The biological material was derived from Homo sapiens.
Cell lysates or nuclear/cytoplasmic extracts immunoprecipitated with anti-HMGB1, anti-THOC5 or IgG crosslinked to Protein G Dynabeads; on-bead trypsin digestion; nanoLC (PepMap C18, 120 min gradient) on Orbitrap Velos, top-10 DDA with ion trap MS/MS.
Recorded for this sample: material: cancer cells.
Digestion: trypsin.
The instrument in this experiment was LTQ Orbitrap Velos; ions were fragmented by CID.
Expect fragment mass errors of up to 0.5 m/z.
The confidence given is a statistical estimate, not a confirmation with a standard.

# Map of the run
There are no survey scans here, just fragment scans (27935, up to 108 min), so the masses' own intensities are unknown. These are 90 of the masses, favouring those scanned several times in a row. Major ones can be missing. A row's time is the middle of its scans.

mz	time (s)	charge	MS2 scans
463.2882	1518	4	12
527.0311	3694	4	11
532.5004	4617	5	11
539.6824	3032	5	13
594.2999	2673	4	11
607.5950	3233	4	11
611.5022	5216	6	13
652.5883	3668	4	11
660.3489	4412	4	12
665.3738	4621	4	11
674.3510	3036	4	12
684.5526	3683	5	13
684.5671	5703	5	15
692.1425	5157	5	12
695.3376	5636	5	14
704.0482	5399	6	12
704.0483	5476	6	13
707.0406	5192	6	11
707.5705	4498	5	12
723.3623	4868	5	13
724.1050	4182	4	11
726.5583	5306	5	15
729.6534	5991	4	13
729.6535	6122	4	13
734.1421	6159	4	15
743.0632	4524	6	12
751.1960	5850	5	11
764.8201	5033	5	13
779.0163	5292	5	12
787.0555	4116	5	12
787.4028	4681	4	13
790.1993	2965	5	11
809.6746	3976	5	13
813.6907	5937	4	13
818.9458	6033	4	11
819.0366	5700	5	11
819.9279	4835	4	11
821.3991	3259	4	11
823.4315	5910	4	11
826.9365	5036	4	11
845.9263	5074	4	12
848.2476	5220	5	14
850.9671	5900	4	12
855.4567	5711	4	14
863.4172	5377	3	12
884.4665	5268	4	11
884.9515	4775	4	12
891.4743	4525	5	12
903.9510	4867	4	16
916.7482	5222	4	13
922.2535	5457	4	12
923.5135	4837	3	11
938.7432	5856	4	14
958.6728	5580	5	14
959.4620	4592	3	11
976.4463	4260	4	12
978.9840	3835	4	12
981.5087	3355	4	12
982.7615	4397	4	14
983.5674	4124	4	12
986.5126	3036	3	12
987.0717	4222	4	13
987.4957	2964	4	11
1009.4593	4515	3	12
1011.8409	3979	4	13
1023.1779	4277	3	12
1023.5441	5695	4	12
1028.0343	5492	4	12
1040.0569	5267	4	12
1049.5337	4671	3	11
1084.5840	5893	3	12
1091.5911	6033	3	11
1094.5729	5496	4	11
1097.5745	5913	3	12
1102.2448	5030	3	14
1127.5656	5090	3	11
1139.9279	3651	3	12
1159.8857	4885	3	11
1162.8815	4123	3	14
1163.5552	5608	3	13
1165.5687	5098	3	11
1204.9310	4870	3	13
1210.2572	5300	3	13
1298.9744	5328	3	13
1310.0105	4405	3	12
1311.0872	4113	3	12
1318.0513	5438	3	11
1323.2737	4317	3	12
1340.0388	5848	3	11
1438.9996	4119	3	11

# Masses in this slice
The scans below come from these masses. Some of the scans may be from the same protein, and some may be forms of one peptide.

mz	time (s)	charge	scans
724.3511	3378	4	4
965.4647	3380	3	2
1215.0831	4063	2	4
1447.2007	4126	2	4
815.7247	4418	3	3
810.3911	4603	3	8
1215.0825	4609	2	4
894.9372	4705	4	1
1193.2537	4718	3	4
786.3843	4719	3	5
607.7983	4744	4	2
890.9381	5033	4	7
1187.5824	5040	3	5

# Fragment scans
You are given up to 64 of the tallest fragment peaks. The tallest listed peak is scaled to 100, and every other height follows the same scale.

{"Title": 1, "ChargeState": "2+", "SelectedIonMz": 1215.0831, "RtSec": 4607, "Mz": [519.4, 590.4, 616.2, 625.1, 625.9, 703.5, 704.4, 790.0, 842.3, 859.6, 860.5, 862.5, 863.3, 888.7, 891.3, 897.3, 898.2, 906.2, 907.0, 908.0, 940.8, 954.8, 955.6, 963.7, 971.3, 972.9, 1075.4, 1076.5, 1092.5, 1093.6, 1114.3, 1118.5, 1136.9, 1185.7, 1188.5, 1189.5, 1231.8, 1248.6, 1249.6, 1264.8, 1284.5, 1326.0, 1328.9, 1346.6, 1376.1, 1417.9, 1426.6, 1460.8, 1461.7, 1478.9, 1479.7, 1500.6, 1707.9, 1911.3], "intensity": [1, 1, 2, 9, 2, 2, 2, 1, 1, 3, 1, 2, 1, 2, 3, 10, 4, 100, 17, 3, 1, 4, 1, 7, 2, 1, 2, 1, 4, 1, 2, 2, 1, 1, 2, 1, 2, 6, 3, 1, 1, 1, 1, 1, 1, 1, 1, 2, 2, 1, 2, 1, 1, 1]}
Assignment: AMGIMN[Deamidated]SFVNDIFERIAGEASR
Estimated probability: 0.65
Not ruled out: AMGIMNSFVN[Deamidated]DIFERIAGEASR, probability 0.20
Protein: Histone H2B type 1-M (H2BC14, Q99879) (or a close relative)
Annotation for the first candidate:
mz,ion
616.2,y11-H2O^2
625.1,y11^2
703.5,y7
859.6,y8
860.5,y8 M+1
897.3,y16-H2O^2
906.2,y16^2
954.8,y17-H2O^2
963.7,y17^2
1118.5,y10-NH3
1248.6,y11
1249.6,y11 M+1
1460.8,y13-NH3
1461.7,y13-NH3 M+1

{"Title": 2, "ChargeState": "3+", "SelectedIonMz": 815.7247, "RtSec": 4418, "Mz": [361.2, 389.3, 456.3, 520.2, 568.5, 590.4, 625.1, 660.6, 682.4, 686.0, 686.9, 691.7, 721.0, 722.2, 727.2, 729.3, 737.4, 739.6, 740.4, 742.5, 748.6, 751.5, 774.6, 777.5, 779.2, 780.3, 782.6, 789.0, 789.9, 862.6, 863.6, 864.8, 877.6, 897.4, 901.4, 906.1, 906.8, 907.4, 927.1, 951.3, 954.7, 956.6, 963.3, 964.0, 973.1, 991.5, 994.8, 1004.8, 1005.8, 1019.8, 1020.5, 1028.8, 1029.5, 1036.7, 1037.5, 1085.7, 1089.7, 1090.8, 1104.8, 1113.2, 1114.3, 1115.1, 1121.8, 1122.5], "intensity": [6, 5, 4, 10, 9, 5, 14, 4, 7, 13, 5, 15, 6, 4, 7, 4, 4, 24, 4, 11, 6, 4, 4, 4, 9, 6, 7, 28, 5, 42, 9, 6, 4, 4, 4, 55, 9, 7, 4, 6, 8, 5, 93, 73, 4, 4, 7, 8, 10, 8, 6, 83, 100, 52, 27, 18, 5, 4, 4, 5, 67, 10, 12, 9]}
Assignment: AM[Oxidation]GIMN[Deamidated]SFVNDIFERIAGEASR
Estimated probability: 0.90
Not ruled out: nothing close
Protein: Histone H2B type 1-M (H2BC14, Q99879) (or a close relative)
Annotation:
mz,ion
389.3,b4
520.2,b5
568.5,y10^2
625.1,y11^2
682.4,y12^2
729.3,b13^2
739.6,y13^2
789.0,y14^2
862.6,y15^2
906.1,y16^2
963.3,y17^2
1029.5,y18^2
1085.7,y19^2
1114.3,y20^2

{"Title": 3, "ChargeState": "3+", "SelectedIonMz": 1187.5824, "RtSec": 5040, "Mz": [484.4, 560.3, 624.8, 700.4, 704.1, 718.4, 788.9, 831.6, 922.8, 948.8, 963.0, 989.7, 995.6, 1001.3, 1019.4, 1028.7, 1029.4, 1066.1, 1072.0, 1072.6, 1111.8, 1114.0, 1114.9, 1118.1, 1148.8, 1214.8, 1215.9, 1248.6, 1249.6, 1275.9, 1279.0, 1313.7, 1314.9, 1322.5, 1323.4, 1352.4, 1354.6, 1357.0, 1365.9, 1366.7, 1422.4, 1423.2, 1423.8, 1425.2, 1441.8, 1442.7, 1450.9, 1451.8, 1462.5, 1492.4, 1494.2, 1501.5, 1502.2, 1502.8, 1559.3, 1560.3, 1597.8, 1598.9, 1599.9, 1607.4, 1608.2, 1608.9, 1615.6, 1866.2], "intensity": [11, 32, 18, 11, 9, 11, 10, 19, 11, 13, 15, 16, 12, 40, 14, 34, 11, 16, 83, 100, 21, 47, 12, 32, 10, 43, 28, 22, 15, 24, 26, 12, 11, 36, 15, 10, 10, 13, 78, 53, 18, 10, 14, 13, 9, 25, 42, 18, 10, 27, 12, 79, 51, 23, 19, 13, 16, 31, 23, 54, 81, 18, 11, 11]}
Relative to scan 2, this peptide measures about 1115.57 Da heavier. Recurring here: scan 2's y11^2, y14^2, y17^2 and y20^2.
Assignment: [Gln->pyro-Glu]-QVHPDTGISSKAMGIMNSFVNDIFERIAGEASR
Estimated probability: 0.90
Not ruled out: nothing close
Protein: Histone H2B type 1-M (H2BC14, Q99879) (or a close relative)
Annotation:
mz,ion
560.3,b5
624.8,y11^2
700.4,b7-H2O
718.4,b7
788.9,y14^2
831.6,b8
948.8,y26^3
963.0,y17^2
1001.3,y28^3
1028.7,y18^2
1072.0,y30^3
1114.0,y20^2
1214.8,y22^2
1248.6,y11
1249.6,y11 M+1
1322.5,y24^2
1365.9,y25^2
1422.4,y26^2
1441.8,y27-H2O^2
1450.9,y27^2
1492.4,y28-H2O^2
1501.5,y28^2
1607.4,y30^2

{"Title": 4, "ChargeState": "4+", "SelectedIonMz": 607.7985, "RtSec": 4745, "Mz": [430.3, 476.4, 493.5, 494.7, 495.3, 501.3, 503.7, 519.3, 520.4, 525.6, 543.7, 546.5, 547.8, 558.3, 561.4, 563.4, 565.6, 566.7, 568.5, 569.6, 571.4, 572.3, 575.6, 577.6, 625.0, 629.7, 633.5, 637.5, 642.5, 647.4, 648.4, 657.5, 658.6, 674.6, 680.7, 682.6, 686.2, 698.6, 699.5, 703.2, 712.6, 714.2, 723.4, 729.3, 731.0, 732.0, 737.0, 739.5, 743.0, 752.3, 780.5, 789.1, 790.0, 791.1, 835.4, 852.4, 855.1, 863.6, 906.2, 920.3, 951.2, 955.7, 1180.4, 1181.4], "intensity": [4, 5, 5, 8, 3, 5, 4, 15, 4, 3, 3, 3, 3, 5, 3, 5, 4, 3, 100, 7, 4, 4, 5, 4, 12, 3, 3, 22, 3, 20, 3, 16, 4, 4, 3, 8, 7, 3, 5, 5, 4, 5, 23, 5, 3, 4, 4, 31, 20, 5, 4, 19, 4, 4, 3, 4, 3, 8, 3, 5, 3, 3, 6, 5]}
Compared with scan 2, this peptide measures about 16.99 Da lighter. The peaks in common include that scan's y10^2, y11^2, y13^2 and y14^2.
Assignment: AMGIMNSFVNDIFERIAGEASR
Estimated probability: 0.99
Not ruled out: nothing close
Protein: Histone H2B type 1-M (H2BC14, Q99879) (or a close relative)
Annotation:
mz,ion
519.3,y5
520.4,y5 M+1
568.5,y10^2
625.0,y11^2
647.4,b12^2
739.5,y13^2
743.0,y20^3
789.1,y14^2
852.4,b8
863.6,b15^2
1180.4,b11
1181.4,b11 M+1

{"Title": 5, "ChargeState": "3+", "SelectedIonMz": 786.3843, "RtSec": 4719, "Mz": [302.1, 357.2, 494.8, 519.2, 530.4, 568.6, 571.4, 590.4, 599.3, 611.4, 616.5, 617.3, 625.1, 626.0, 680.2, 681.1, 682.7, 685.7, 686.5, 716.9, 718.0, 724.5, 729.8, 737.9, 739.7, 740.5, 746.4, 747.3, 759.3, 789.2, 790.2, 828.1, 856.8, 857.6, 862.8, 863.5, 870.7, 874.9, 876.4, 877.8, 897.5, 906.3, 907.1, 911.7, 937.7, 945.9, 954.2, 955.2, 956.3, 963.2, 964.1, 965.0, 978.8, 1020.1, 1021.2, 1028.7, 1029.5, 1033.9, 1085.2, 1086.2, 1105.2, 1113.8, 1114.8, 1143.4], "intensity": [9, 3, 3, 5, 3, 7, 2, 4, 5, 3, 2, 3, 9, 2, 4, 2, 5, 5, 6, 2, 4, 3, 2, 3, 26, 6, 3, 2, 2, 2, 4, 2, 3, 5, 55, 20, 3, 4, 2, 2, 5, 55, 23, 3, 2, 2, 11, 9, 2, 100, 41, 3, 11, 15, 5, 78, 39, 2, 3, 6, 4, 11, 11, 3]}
Relative to scan 4, this peptide measures about 71.03 Da lighter. Shared peaks include scan 4's y11^2 and y13^2. Moved by the same mass, divided by the ion's charge: scan 4's b15^2 to 828.1 (b14^2 here).
Assignment: MGIMNSFVNDIFERIAGEASR
Estimated probability: 0.99
Not ruled out: nothing close
Protein: Histone H2B type 1-M (H2BC14, Q99879) (or a close relative)
Annotation:
mz,ion
302.1,b3
590.4,y6
617.3,b6-NH3
625.1,y11^2
739.7,y13^2
828.1,b14^2
862.8,y15^2
906.3,y16^2
954.2,y17-H2O^2
963.2,y17^2
1028.7,y18^2
1085.2,y19^2
1113.8,y20^2

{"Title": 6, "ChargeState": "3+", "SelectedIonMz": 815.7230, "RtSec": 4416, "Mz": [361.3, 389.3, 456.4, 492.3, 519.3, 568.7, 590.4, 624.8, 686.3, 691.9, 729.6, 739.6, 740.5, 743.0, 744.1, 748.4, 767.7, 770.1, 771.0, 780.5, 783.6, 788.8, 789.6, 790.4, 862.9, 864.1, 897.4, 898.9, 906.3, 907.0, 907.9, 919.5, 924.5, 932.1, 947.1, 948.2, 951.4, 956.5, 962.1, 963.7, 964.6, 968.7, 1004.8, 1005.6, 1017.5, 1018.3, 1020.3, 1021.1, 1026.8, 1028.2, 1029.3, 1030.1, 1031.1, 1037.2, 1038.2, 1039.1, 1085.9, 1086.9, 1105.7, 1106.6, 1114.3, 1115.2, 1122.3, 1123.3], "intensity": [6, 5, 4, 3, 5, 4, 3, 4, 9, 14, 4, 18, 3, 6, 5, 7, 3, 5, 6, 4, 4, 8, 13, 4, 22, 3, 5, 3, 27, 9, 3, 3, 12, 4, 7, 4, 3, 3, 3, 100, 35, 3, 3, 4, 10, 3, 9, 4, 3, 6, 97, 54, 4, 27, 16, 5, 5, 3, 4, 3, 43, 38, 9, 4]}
Assignment: AM[Oxidation]GIMN[Deamidated]SFVNDIFERIAGEASR
Estimated probability: 0.40
Not ruled out: AM[Oxidation]GIMNSFVN[Deamidated]DIFERIAGEASR, probability 0.40
Protein: Histone H2B type 1-M (H2BC14, Q99879) (or a close relative), if the peptide is right
Annotation for the first candidate:
mz,ion
389.3,b4
519.3,y5
624.8,y11^2
686.3,y7-NH3 or y18^3
739.6,y13^2
862.9,y15^2 or b15-H2O^2
906.3,y16^2
951.4,b9-NH3
963.7,y17^2
1020.3,y18-H2O^2 or y18-NH3^2
1029.3,y18^2
1114.3,y20^2

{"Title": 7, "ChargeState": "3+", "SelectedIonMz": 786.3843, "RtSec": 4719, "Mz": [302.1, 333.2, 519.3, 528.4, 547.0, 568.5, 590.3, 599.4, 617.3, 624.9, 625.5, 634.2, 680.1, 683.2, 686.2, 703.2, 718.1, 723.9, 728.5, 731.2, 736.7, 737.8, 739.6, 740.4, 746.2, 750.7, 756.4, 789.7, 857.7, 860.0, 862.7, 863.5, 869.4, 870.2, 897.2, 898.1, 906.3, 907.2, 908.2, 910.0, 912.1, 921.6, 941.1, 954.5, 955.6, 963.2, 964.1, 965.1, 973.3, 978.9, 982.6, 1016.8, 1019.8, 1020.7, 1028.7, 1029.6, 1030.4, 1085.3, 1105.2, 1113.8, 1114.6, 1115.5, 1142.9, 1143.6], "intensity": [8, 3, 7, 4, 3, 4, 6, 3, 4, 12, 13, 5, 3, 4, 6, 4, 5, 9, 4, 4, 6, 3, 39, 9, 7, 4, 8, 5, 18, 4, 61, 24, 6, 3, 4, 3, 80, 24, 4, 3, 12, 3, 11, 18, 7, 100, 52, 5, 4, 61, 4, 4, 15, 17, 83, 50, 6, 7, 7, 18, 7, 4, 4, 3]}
Same precursor as scan 5 and at about the same time. Shared peaks include scan 5's y6, y11^2, y13^2, y15^2, y16^2, y17^2, y18^2 and y20^2.
Assignment: MGIMNSFVNDIFERIAGEASR
Estimated probability: 0.99
Not ruled out: nothing close
Protein: Histone H2B type 1-M (H2BC14, Q99879) (or a close relative)
Annotation:
mz,ion
302.1,b3
333.2,y3
519.3,y5
568.5,y10^2
590.3,y6
617.3,b6-NH3
624.9,y11^2
634.2,b6
723.9,y19^3
739.6,y13^2
862.7,y15^2
906.3,y16^2
963.2,y17^2
1019.8,y18-H2O^2
1028.7,y18^2
1113.8,y20^2

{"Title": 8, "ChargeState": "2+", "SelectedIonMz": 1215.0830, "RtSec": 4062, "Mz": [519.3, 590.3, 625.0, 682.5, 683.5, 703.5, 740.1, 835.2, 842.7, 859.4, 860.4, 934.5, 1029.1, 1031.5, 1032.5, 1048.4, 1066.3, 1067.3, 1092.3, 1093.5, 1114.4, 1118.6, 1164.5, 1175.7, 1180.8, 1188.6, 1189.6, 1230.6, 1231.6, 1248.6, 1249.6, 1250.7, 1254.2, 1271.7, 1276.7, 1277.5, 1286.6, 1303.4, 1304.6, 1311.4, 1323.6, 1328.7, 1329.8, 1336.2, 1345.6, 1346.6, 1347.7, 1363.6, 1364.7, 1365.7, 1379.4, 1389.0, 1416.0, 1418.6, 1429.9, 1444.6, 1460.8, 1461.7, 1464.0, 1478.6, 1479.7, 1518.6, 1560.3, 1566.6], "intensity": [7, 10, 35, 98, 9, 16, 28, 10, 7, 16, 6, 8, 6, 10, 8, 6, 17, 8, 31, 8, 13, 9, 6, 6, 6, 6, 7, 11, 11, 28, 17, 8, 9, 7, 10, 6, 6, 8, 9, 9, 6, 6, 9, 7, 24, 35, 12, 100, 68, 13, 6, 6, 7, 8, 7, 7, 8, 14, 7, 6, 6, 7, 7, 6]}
Compared with scan 2, the neutral mass is about 16.00 Da lighter. Shared peaks include scan 2's y11^2, y12^2, y13^2, y18^2 and y20^2.
Assignment: AMGIMNSFVN[Deamidated]DIFERIAGEASR
Estimated probability: 0.90
Not ruled out: nothing close
Protein: Histone H2B type 1-M (H2BC14, Q99879) (or a close relative)
Annotation:
mz,ion
519.3,y5
590.3,y6
625.0,y11^2
682.5,y12^2
703.5,y7
740.1,y13^2
835.2,b8-NH3
859.4,y8
860.4,y8 M+1
934.5,b9-NH3
1029.1,y18^2
1048.4,b10-H2O
1066.3,b10
1067.3,b10 M+1
1114.4,y20^2
1164.5,b11-NH3
1230.6,y11-H2O
1231.6,y11-H2O M+1
1248.6,y11
1249.6,y11 M+1
1345.6,y12-H2O
1346.6,y12-NH3
1347.7,y12-NH3 M+1
1363.6,y12
1364.7,y12 M+1
1461.7,y13-NH3
1478.6,y13
1479.7,y13 M+1

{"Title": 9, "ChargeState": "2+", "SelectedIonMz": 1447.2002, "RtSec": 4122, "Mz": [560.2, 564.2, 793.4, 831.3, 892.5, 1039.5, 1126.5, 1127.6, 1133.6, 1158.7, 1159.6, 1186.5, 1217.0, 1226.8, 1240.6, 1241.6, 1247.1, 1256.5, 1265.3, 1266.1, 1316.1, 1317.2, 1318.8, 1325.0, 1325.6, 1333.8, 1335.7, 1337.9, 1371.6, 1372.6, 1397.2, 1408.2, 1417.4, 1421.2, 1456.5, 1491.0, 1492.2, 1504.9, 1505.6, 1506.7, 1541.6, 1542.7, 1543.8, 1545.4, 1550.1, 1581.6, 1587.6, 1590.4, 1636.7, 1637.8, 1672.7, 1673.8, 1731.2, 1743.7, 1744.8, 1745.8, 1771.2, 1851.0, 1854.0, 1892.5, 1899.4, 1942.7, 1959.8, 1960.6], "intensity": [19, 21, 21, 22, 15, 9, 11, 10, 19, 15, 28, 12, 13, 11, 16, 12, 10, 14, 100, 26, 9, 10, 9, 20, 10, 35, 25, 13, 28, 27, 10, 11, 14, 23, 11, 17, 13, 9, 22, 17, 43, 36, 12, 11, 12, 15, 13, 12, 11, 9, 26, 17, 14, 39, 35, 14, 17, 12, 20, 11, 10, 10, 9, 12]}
Assignment: QVHPDTGISSKAMGIMNSFVNDIFER
Estimated probability: 0.99
Not ruled out: nothing close
Protein: Histone H2B type 1-M (H2BC14, Q99879) (or a close relative)
Annotation:
mz,ion
560.2,b5-NH3
564.2,y4
793.4,y6
831.3,b8-NH3
892.5,y7
1039.5,y8
1126.5,y9
1240.6,y10
1241.6,y10 M+1
1265.3,y23^2
1333.8,y24^2
1371.6,y11
1372.6,y11 M+1
1505.6,b15-NH3
1506.7,b15-NH3 M+1
1541.6,y13
1542.7,y13 M+1
1636.7,b16-NH3
1637.8,b16-NH3 M+1
1672.7,y14
1673.8,y14 M+1
1743.7,y15
1744.8,y15 M+1

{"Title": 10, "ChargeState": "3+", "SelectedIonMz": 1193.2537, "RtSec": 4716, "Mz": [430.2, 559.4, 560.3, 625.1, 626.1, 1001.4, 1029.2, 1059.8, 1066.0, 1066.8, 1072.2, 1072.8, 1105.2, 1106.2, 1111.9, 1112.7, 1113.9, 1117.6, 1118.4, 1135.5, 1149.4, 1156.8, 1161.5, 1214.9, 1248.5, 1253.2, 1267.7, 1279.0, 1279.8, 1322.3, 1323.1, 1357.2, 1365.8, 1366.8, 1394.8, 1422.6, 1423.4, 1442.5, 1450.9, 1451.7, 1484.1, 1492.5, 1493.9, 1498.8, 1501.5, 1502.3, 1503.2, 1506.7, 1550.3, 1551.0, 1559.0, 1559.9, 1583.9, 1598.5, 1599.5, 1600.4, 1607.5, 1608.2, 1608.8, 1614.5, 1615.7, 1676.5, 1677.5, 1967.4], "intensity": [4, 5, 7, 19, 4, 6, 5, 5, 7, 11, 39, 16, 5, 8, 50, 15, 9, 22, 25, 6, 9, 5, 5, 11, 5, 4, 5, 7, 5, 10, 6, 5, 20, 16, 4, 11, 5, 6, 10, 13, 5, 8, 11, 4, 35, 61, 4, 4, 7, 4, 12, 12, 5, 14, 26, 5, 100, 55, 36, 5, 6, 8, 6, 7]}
Relative to scan 3, this peptide measures about 17.01 Da heavier. Recurring here: that scan's y22^2, y24^2, y25^2, y26^2, y27^2, y28^2, y30^2 and y30^3.
Assignment: QVHPDTGISSKAMGIMNSFVNDIFERIAGEASR
Estimated probability: 0.90
Not ruled out: nothing close
Protein: Histone H2B type 1-M (H2BC14, Q99879) (or a close relative)
Annotation:
mz,ion
430.2,y8^2
560.3,b5-NH3
625.1,y11^2
1072.2,y30^3
1113.9,y20^2
1117.6,y10-H2O or y31^3
1135.5,y10
1214.9,y22^2
1248.5,y11
1279.0,y23^2
1322.3,y24^2
1365.8,y25^2
1422.6,y26^2
1450.9,y27^2
1492.5,y28-H2O^2
1501.5,y28^2
1559.0,y29^2 or b29^2
1559.9,y14-NH3
1598.5,y30-H2O^2
1607.5,y30^2

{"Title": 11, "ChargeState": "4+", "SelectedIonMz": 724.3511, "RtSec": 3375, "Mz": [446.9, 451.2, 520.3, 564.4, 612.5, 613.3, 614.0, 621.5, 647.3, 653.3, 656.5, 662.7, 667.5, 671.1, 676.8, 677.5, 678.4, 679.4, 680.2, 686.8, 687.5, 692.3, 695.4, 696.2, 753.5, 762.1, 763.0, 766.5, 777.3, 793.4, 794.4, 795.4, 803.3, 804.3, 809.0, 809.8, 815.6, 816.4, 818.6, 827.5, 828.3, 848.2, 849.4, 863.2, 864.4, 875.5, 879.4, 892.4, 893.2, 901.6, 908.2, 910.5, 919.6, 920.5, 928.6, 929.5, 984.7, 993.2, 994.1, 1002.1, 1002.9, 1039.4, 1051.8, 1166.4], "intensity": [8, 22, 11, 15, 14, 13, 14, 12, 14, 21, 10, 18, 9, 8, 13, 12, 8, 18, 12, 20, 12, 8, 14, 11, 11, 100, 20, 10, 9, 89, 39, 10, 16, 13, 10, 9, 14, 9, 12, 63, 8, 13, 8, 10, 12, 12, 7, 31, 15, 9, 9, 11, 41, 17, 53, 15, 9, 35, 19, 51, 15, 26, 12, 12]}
Relative to scan 9, this peptide measures about 0.99 Da heavier. Recurring here: scan 9's y6, y7 and y8.
Assignment: QVHPDTGISSKAMGIMN[Deamidated]SFVNDIFER
Estimated probability: 0.75
Not ruled out: nothing close
Protein: Histone H2B type 1-M (H2BC14, Q99879) (or a close relative), if the peptide is right
Annotation:
mz,ion
446.9,y7^2
451.2,y3
520.3,y8^2
621.5,y10^2
676.8,b13^2
679.4,y5
686.8,y11^2
762.1,b15^2
793.4,y6
794.4,y6 M+1
827.5,b16^2
892.4,y7
919.6,b18-H2O^2
928.6,b18^2
993.2,b19-H2O^2
1002.1,b19^2
1039.4,y8
1051.8,b20^2

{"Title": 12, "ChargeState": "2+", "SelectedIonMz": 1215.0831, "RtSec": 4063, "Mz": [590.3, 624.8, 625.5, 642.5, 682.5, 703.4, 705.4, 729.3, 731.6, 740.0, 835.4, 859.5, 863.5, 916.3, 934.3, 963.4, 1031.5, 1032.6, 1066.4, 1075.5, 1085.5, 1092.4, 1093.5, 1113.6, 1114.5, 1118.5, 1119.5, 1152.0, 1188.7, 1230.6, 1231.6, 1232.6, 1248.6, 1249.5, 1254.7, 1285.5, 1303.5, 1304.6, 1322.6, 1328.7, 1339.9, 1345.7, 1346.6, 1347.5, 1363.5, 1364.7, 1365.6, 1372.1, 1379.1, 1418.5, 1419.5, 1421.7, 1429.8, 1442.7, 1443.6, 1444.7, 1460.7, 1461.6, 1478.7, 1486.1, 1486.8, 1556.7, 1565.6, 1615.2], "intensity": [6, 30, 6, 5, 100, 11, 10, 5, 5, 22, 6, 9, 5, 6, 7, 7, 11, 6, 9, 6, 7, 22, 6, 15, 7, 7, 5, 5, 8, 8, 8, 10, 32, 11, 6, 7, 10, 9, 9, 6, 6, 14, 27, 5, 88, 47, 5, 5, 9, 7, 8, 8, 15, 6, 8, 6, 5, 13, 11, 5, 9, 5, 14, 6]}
The same precursor as scan 8 and at about the same time. Recurring here: scan 8's y7, y8, y11, y11^2, y12, y12^2, y13 and y13^2.
Assignment: AMGIMNSFVN[Deamidated]DIFERIAGEASR
Estimated probability: 0.90
Not ruled out: nothing close
Protein: Histone H2B type 1-M (H2BC14, Q99879) (or a close relative)
Annotation:
mz,ion
624.8,y11^2
682.5,y12^2
703.4,y7
705.4,b7
740.0,y13^2
835.4,b8-NH3
859.5,y8
934.3,b9-NH3
1066.4,b10
1085.5,y19^2
1118.5,y10-NH3
1119.5,y10-NH3 M+1
1230.6,y11-H2O
1231.6,y11-H2O M+1
1248.6,y11
1249.5,y11 M+1
1345.7,y12-H2O
1346.6,y12-NH3
1347.5,y12-NH3 M+1
1363.5,y12
1364.7,y12 M+1
1460.7,y13-H2O
1461.6,y13-NH3
1478.7,y13

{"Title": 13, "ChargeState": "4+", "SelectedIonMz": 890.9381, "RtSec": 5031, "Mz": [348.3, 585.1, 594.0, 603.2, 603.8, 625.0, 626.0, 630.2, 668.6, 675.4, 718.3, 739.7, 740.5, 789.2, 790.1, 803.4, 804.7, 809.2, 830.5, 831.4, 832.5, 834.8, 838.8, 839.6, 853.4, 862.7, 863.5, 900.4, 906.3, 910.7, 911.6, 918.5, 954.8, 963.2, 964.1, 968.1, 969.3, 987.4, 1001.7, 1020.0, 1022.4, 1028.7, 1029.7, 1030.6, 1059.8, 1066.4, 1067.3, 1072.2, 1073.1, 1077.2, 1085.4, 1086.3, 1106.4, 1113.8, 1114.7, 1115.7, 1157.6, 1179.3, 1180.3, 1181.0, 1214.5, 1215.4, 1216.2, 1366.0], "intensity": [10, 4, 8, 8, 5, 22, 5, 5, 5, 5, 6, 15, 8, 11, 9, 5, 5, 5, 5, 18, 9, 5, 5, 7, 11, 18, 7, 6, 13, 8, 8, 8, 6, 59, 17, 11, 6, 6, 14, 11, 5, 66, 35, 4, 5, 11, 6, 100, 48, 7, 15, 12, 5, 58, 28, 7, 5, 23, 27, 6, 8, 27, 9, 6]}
The same neutral mass as scan 3, at another charge and at about the same time. Recurring here: that scan's b8, y11^2, y14^2, y17^2, y18^2, y20^2, y25^2 and y30^3.
Assignment: [Gln->pyro-Glu]-QVHPDTGISSKAMGIMNSFVNDIFERIAGEASR
Estimated probability: 0.99
Not ruled out: nothing close
Protein: Histone H2B type 1-M (H2BC14, Q99879) (or a close relative)
Annotation:
mz,ion
348.3,b3
625.0,y11^2
668.6,b13^2
718.3,b7
739.7,y13^2
789.2,y14^2
831.4,b8
832.5,b8 M+1
862.7,y15^2
900.4,b9-H2O
906.3,y16^2
918.5,b9
963.2,y17^2
987.4,b10-H2O
1028.7,y18^2
1072.2,y30^3
1085.4,y19^2
1113.8,y20^2
1179.3,y21^2
1366.0,y25^2

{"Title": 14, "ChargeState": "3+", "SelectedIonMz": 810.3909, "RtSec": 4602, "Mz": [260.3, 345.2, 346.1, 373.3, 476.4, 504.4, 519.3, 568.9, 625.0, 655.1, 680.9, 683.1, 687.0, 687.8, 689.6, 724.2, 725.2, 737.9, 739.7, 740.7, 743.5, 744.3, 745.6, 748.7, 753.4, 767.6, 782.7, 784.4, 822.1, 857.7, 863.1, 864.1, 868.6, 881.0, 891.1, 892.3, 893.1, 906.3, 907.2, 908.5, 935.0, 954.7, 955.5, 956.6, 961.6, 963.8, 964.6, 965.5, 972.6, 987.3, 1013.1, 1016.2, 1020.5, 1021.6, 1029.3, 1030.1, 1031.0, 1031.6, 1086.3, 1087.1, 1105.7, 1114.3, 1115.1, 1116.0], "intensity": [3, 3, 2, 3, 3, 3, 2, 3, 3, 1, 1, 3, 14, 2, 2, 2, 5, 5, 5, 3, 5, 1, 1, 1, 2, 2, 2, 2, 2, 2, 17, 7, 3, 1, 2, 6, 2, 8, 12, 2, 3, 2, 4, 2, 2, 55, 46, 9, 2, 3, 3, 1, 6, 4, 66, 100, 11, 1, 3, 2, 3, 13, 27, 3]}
The same neutral mass as scan 8, in a different charge state, but 9 min later. Recurring here: that scan's y11^2, y18^2 and y20^2.
Assignment: AMGIMNSFVN[Deamidated]DIFERIAGEASR
Estimated probability: 0.65
Not ruled out: nothing close
Protein: Histone H2B type 1-M (H2BC14, Q99879) (or a close relative), if the peptide is right
Annotation:
mz,ion
373.3,b4
504.4,b5
625.0,y11^2
863.1,y15^2
906.3,y16^2
963.8,y17^2
1029.3,y18^2
1114.3,y20^2

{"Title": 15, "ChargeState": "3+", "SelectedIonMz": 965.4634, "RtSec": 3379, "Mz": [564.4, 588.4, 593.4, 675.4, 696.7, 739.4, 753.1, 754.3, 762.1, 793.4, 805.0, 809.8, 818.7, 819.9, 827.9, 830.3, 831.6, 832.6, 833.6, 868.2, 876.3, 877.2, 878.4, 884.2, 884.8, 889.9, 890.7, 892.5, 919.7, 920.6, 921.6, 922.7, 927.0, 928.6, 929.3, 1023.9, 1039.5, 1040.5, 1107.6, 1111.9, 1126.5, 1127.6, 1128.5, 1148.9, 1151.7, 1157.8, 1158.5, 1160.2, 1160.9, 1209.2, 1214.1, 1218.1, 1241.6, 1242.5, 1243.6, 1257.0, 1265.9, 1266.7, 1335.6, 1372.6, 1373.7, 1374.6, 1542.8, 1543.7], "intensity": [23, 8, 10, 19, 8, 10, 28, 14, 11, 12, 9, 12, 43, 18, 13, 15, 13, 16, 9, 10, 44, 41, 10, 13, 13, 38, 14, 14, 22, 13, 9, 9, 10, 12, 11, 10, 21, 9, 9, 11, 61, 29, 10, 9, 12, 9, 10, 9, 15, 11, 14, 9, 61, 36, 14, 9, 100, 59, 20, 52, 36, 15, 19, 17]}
Relative to scan 9, this peptide measures about 0.98 Da heavier. The peaks in common include scan 9's y4, y6, y7, y8 and y9.
Assignment: QVHPDTGISSKAMGIMN[Deamidated]SFVNDIFER
Estimated probability: 0.90
Not ruled out: nothing close
Protein: Histone H2B type 1-M (H2BC14, Q99879) (or a close relative)
Annotation:
mz,ion
564.4,y4
762.1,b15^2
793.4,y6
827.9,b16^2
889.9,y24^3
892.5,y7
1023.9,y18^2
1039.5,y8
1040.5,y8 M+1
1126.5,y9
1127.6,y9 M+1
1241.6,y10
1242.5,y10 M+1
1265.9,y23^2
1372.6,y11
1373.7,y11 M+1
1542.8,y13
1543.7,y13 M+1

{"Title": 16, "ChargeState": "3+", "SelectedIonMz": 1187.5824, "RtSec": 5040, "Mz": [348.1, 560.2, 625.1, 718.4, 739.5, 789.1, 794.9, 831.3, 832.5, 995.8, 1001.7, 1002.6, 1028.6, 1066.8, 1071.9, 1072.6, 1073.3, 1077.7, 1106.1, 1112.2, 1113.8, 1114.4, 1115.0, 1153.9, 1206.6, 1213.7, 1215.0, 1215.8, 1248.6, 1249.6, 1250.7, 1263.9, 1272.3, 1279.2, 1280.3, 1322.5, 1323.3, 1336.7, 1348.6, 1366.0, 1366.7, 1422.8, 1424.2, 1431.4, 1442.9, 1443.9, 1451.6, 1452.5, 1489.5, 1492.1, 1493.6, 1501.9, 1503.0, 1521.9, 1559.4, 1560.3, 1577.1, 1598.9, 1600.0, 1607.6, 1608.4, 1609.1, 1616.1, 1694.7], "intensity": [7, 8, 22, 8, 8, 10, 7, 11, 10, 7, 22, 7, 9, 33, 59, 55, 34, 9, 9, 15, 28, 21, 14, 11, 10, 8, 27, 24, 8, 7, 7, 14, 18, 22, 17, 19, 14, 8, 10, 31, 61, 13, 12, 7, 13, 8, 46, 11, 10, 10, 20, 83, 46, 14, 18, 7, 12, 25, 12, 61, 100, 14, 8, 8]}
Same precursor as scan 3 and at about the same time. The peaks in common include scan 3's y14^2, y18^2, y20^2, y22^2, y24^2, y25^2, y30^2 and y30^3.
Assignment: [Gln->pyro-Glu]-QVHPDTGISSKAMGIMNSFVNDIFERIAGEASR
Estimated probability: 0.90
Not ruled out: nothing close
Protein: Histone H2B type 1-M (H2BC14, Q99879) (or a close relative)
Annotation:
mz,ion
348.1,b3
560.2,b5
625.1,y11^2
718.4,b7
739.5,y13^2
789.1,y14^2
831.3,b8
1028.6,y18^2
1071.9,y30^3
1113.8,y20^2
1213.7,b23^2
1215.0,y22^2
1248.6,y11
1249.6,y11 M+1
1322.5,y24^2
1366.0,y25^2
1521.9,b28^2
1607.6,y30^2

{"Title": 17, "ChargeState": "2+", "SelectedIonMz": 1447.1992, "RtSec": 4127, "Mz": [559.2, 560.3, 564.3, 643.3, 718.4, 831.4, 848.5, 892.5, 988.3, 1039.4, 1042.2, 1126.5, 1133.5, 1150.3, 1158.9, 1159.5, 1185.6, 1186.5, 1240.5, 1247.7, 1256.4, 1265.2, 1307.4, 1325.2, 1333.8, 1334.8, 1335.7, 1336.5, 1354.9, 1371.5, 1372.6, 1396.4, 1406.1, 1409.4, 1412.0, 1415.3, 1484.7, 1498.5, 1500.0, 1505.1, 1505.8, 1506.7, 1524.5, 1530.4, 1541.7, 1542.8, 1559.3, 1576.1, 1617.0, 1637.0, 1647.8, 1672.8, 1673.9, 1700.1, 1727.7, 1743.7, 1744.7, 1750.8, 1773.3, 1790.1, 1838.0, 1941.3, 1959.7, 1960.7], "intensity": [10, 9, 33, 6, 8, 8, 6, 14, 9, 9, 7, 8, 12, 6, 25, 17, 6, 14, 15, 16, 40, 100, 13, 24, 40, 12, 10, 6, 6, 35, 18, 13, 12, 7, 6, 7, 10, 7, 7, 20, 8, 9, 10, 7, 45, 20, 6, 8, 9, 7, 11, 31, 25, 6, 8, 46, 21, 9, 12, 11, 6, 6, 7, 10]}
Same precursor as scan 9 and at about the same time. Shared peaks include that scan's y9, y10, y11, y13, y14, y15, y23^2 and y24^2.
Assignment: QVHPDTGISSKAMGIMNSFVNDIFER
Estimated probability: 0.99
Not ruled out: nothing close
Protein: Histone H2B type 1-M (H2BC14, Q99879) (or a close relative)
Annotation:
mz,ion
559.2,b5-H2O
564.3,y4
831.4,b8-NH3
848.5,b8
892.5,y7
1039.4,y8
1126.5,y9
1133.5,b11-NH3
1158.9,y21^2
1240.5,y10
1265.2,y23^2
1333.8,y24^2
1371.5,y11
1372.6,y11 M+1
1409.4,b14
1484.7,y12
1505.8,b15-NH3
1506.7,b15-NH3 M+1
1541.7,y13
1542.8,y13 M+1
1672.8,y14
1673.9,y14 M+1
1743.7,y15
1744.7,y15 M+1
1750.8,b17-NH3

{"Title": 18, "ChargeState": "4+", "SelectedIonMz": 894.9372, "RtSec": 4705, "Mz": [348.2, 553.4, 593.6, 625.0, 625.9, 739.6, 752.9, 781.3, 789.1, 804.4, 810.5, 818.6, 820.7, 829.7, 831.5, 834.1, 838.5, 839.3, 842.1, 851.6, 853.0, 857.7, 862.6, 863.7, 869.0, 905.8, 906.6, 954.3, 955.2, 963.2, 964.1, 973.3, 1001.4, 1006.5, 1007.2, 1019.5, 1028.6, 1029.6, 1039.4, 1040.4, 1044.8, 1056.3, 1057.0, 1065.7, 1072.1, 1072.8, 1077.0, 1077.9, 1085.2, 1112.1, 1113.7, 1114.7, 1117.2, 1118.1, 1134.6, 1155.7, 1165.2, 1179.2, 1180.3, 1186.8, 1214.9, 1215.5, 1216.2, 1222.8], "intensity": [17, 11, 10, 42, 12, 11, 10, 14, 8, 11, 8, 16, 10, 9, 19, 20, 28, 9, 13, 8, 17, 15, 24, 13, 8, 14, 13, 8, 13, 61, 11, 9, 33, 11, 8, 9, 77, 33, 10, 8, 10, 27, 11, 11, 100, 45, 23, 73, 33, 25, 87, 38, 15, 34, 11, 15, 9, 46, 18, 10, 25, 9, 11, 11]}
Against scan 3, this peptide measures about 15.99 Da heavier. The peaks in common include that scan's b8, y11^2, y14^2, y17^2, y18^2 and y20^2. Shifted by that mass, divided by the ion's charge: that scan's y22^2 to 1222.8.
Assignment: [Gln->pyro-Glu]-QVHPDTGISSKAM[Oxidation]GIMNSFVNDIFERIAGEASR
Estimated probability: 0.95
Not ruled out: nothing close
Protein: Histone H2B type 1-M (H2BC14, Q99879) (or a close relative)
Annotation:
mz,ion
348.2,b3
625.0,y11^2
739.6,y13^2
789.1,y14^2
831.5,b8
862.6,y15^2
963.2,y17^2
1001.4,b19^2
1028.6,y18^2
1085.2,y19^2
1113.7,y20^2
1165.2,b22^2
1222.8,y22^2

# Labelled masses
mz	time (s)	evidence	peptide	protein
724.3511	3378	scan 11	QVHPDTGISSKAMGIMN[Deamidated]SFVNDIFER (uncertain)	H2BC14 (or a close relative), if the peptide is right
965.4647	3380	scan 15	QVHPDTGISSKAMGIMN[Deamidated]SFVNDIFER	H2BC14 (or a close relative)
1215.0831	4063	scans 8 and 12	AMGIMNSFVN[Deamidated]DIFERIAGEASR	H2BC14 (or a close relative)
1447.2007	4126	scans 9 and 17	QVHPDTGISSKAMGIMNSFVNDIFER	H2BC14 (or a close relative)
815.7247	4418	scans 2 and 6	AM[Oxidation]GIMN[Deamidated]SFVNDIFERIAGEASR	H2BC14 (or a close relative)
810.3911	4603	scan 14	AMGIMNSFVN[Deamidated]DIFERIAGEASR (uncertain)	H2BC14 (or a close relative), if the peptide is right
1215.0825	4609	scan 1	AMGIMN[Deamidated]SFVNDIFERIAGEASR (site uncertain)	H2BC14 (or a close relative)
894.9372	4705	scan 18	[Gln->pyro-Glu]-QVHPDTGISSKAM[Oxidation]GIMNSFVNDIFERIAGEASR	H2BC14 (or a close relative)
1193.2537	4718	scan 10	QVHPDTGISSKAMGIMNSFVNDIFERIAGEASR	H2BC14 (or a close relative)
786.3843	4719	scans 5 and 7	MGIMNSFVNDIFERIAGEASR	H2BC14 (or a close relative)
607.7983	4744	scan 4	AMGIMNSFVNDIFERIAGEASR	H2BC14 (or a close relative)
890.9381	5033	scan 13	[Gln->pyro-Glu]-QVHPDTGISSKAMGIMNSFVNDIFERIAGEASR	H2BC14 (or a close relative)
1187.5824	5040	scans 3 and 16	[Gln->pyro-Glu]-QVHPDTGISSKAMGIMNSFVNDIFERIAGEASR	H2BC14 (or a close relative)

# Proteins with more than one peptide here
- Scans 1, 2, 3, 4, 5, 7, 8, 9, 10, 12, 13, 15, 16, 17 and 18: 4 peptides of Histone H2B type 1-M (H2BC14, Q99879). These scans cover residues 48-80 of its 126 residues. Each could also come from a close relative. Scans 6, 11 and 14 may belong here too.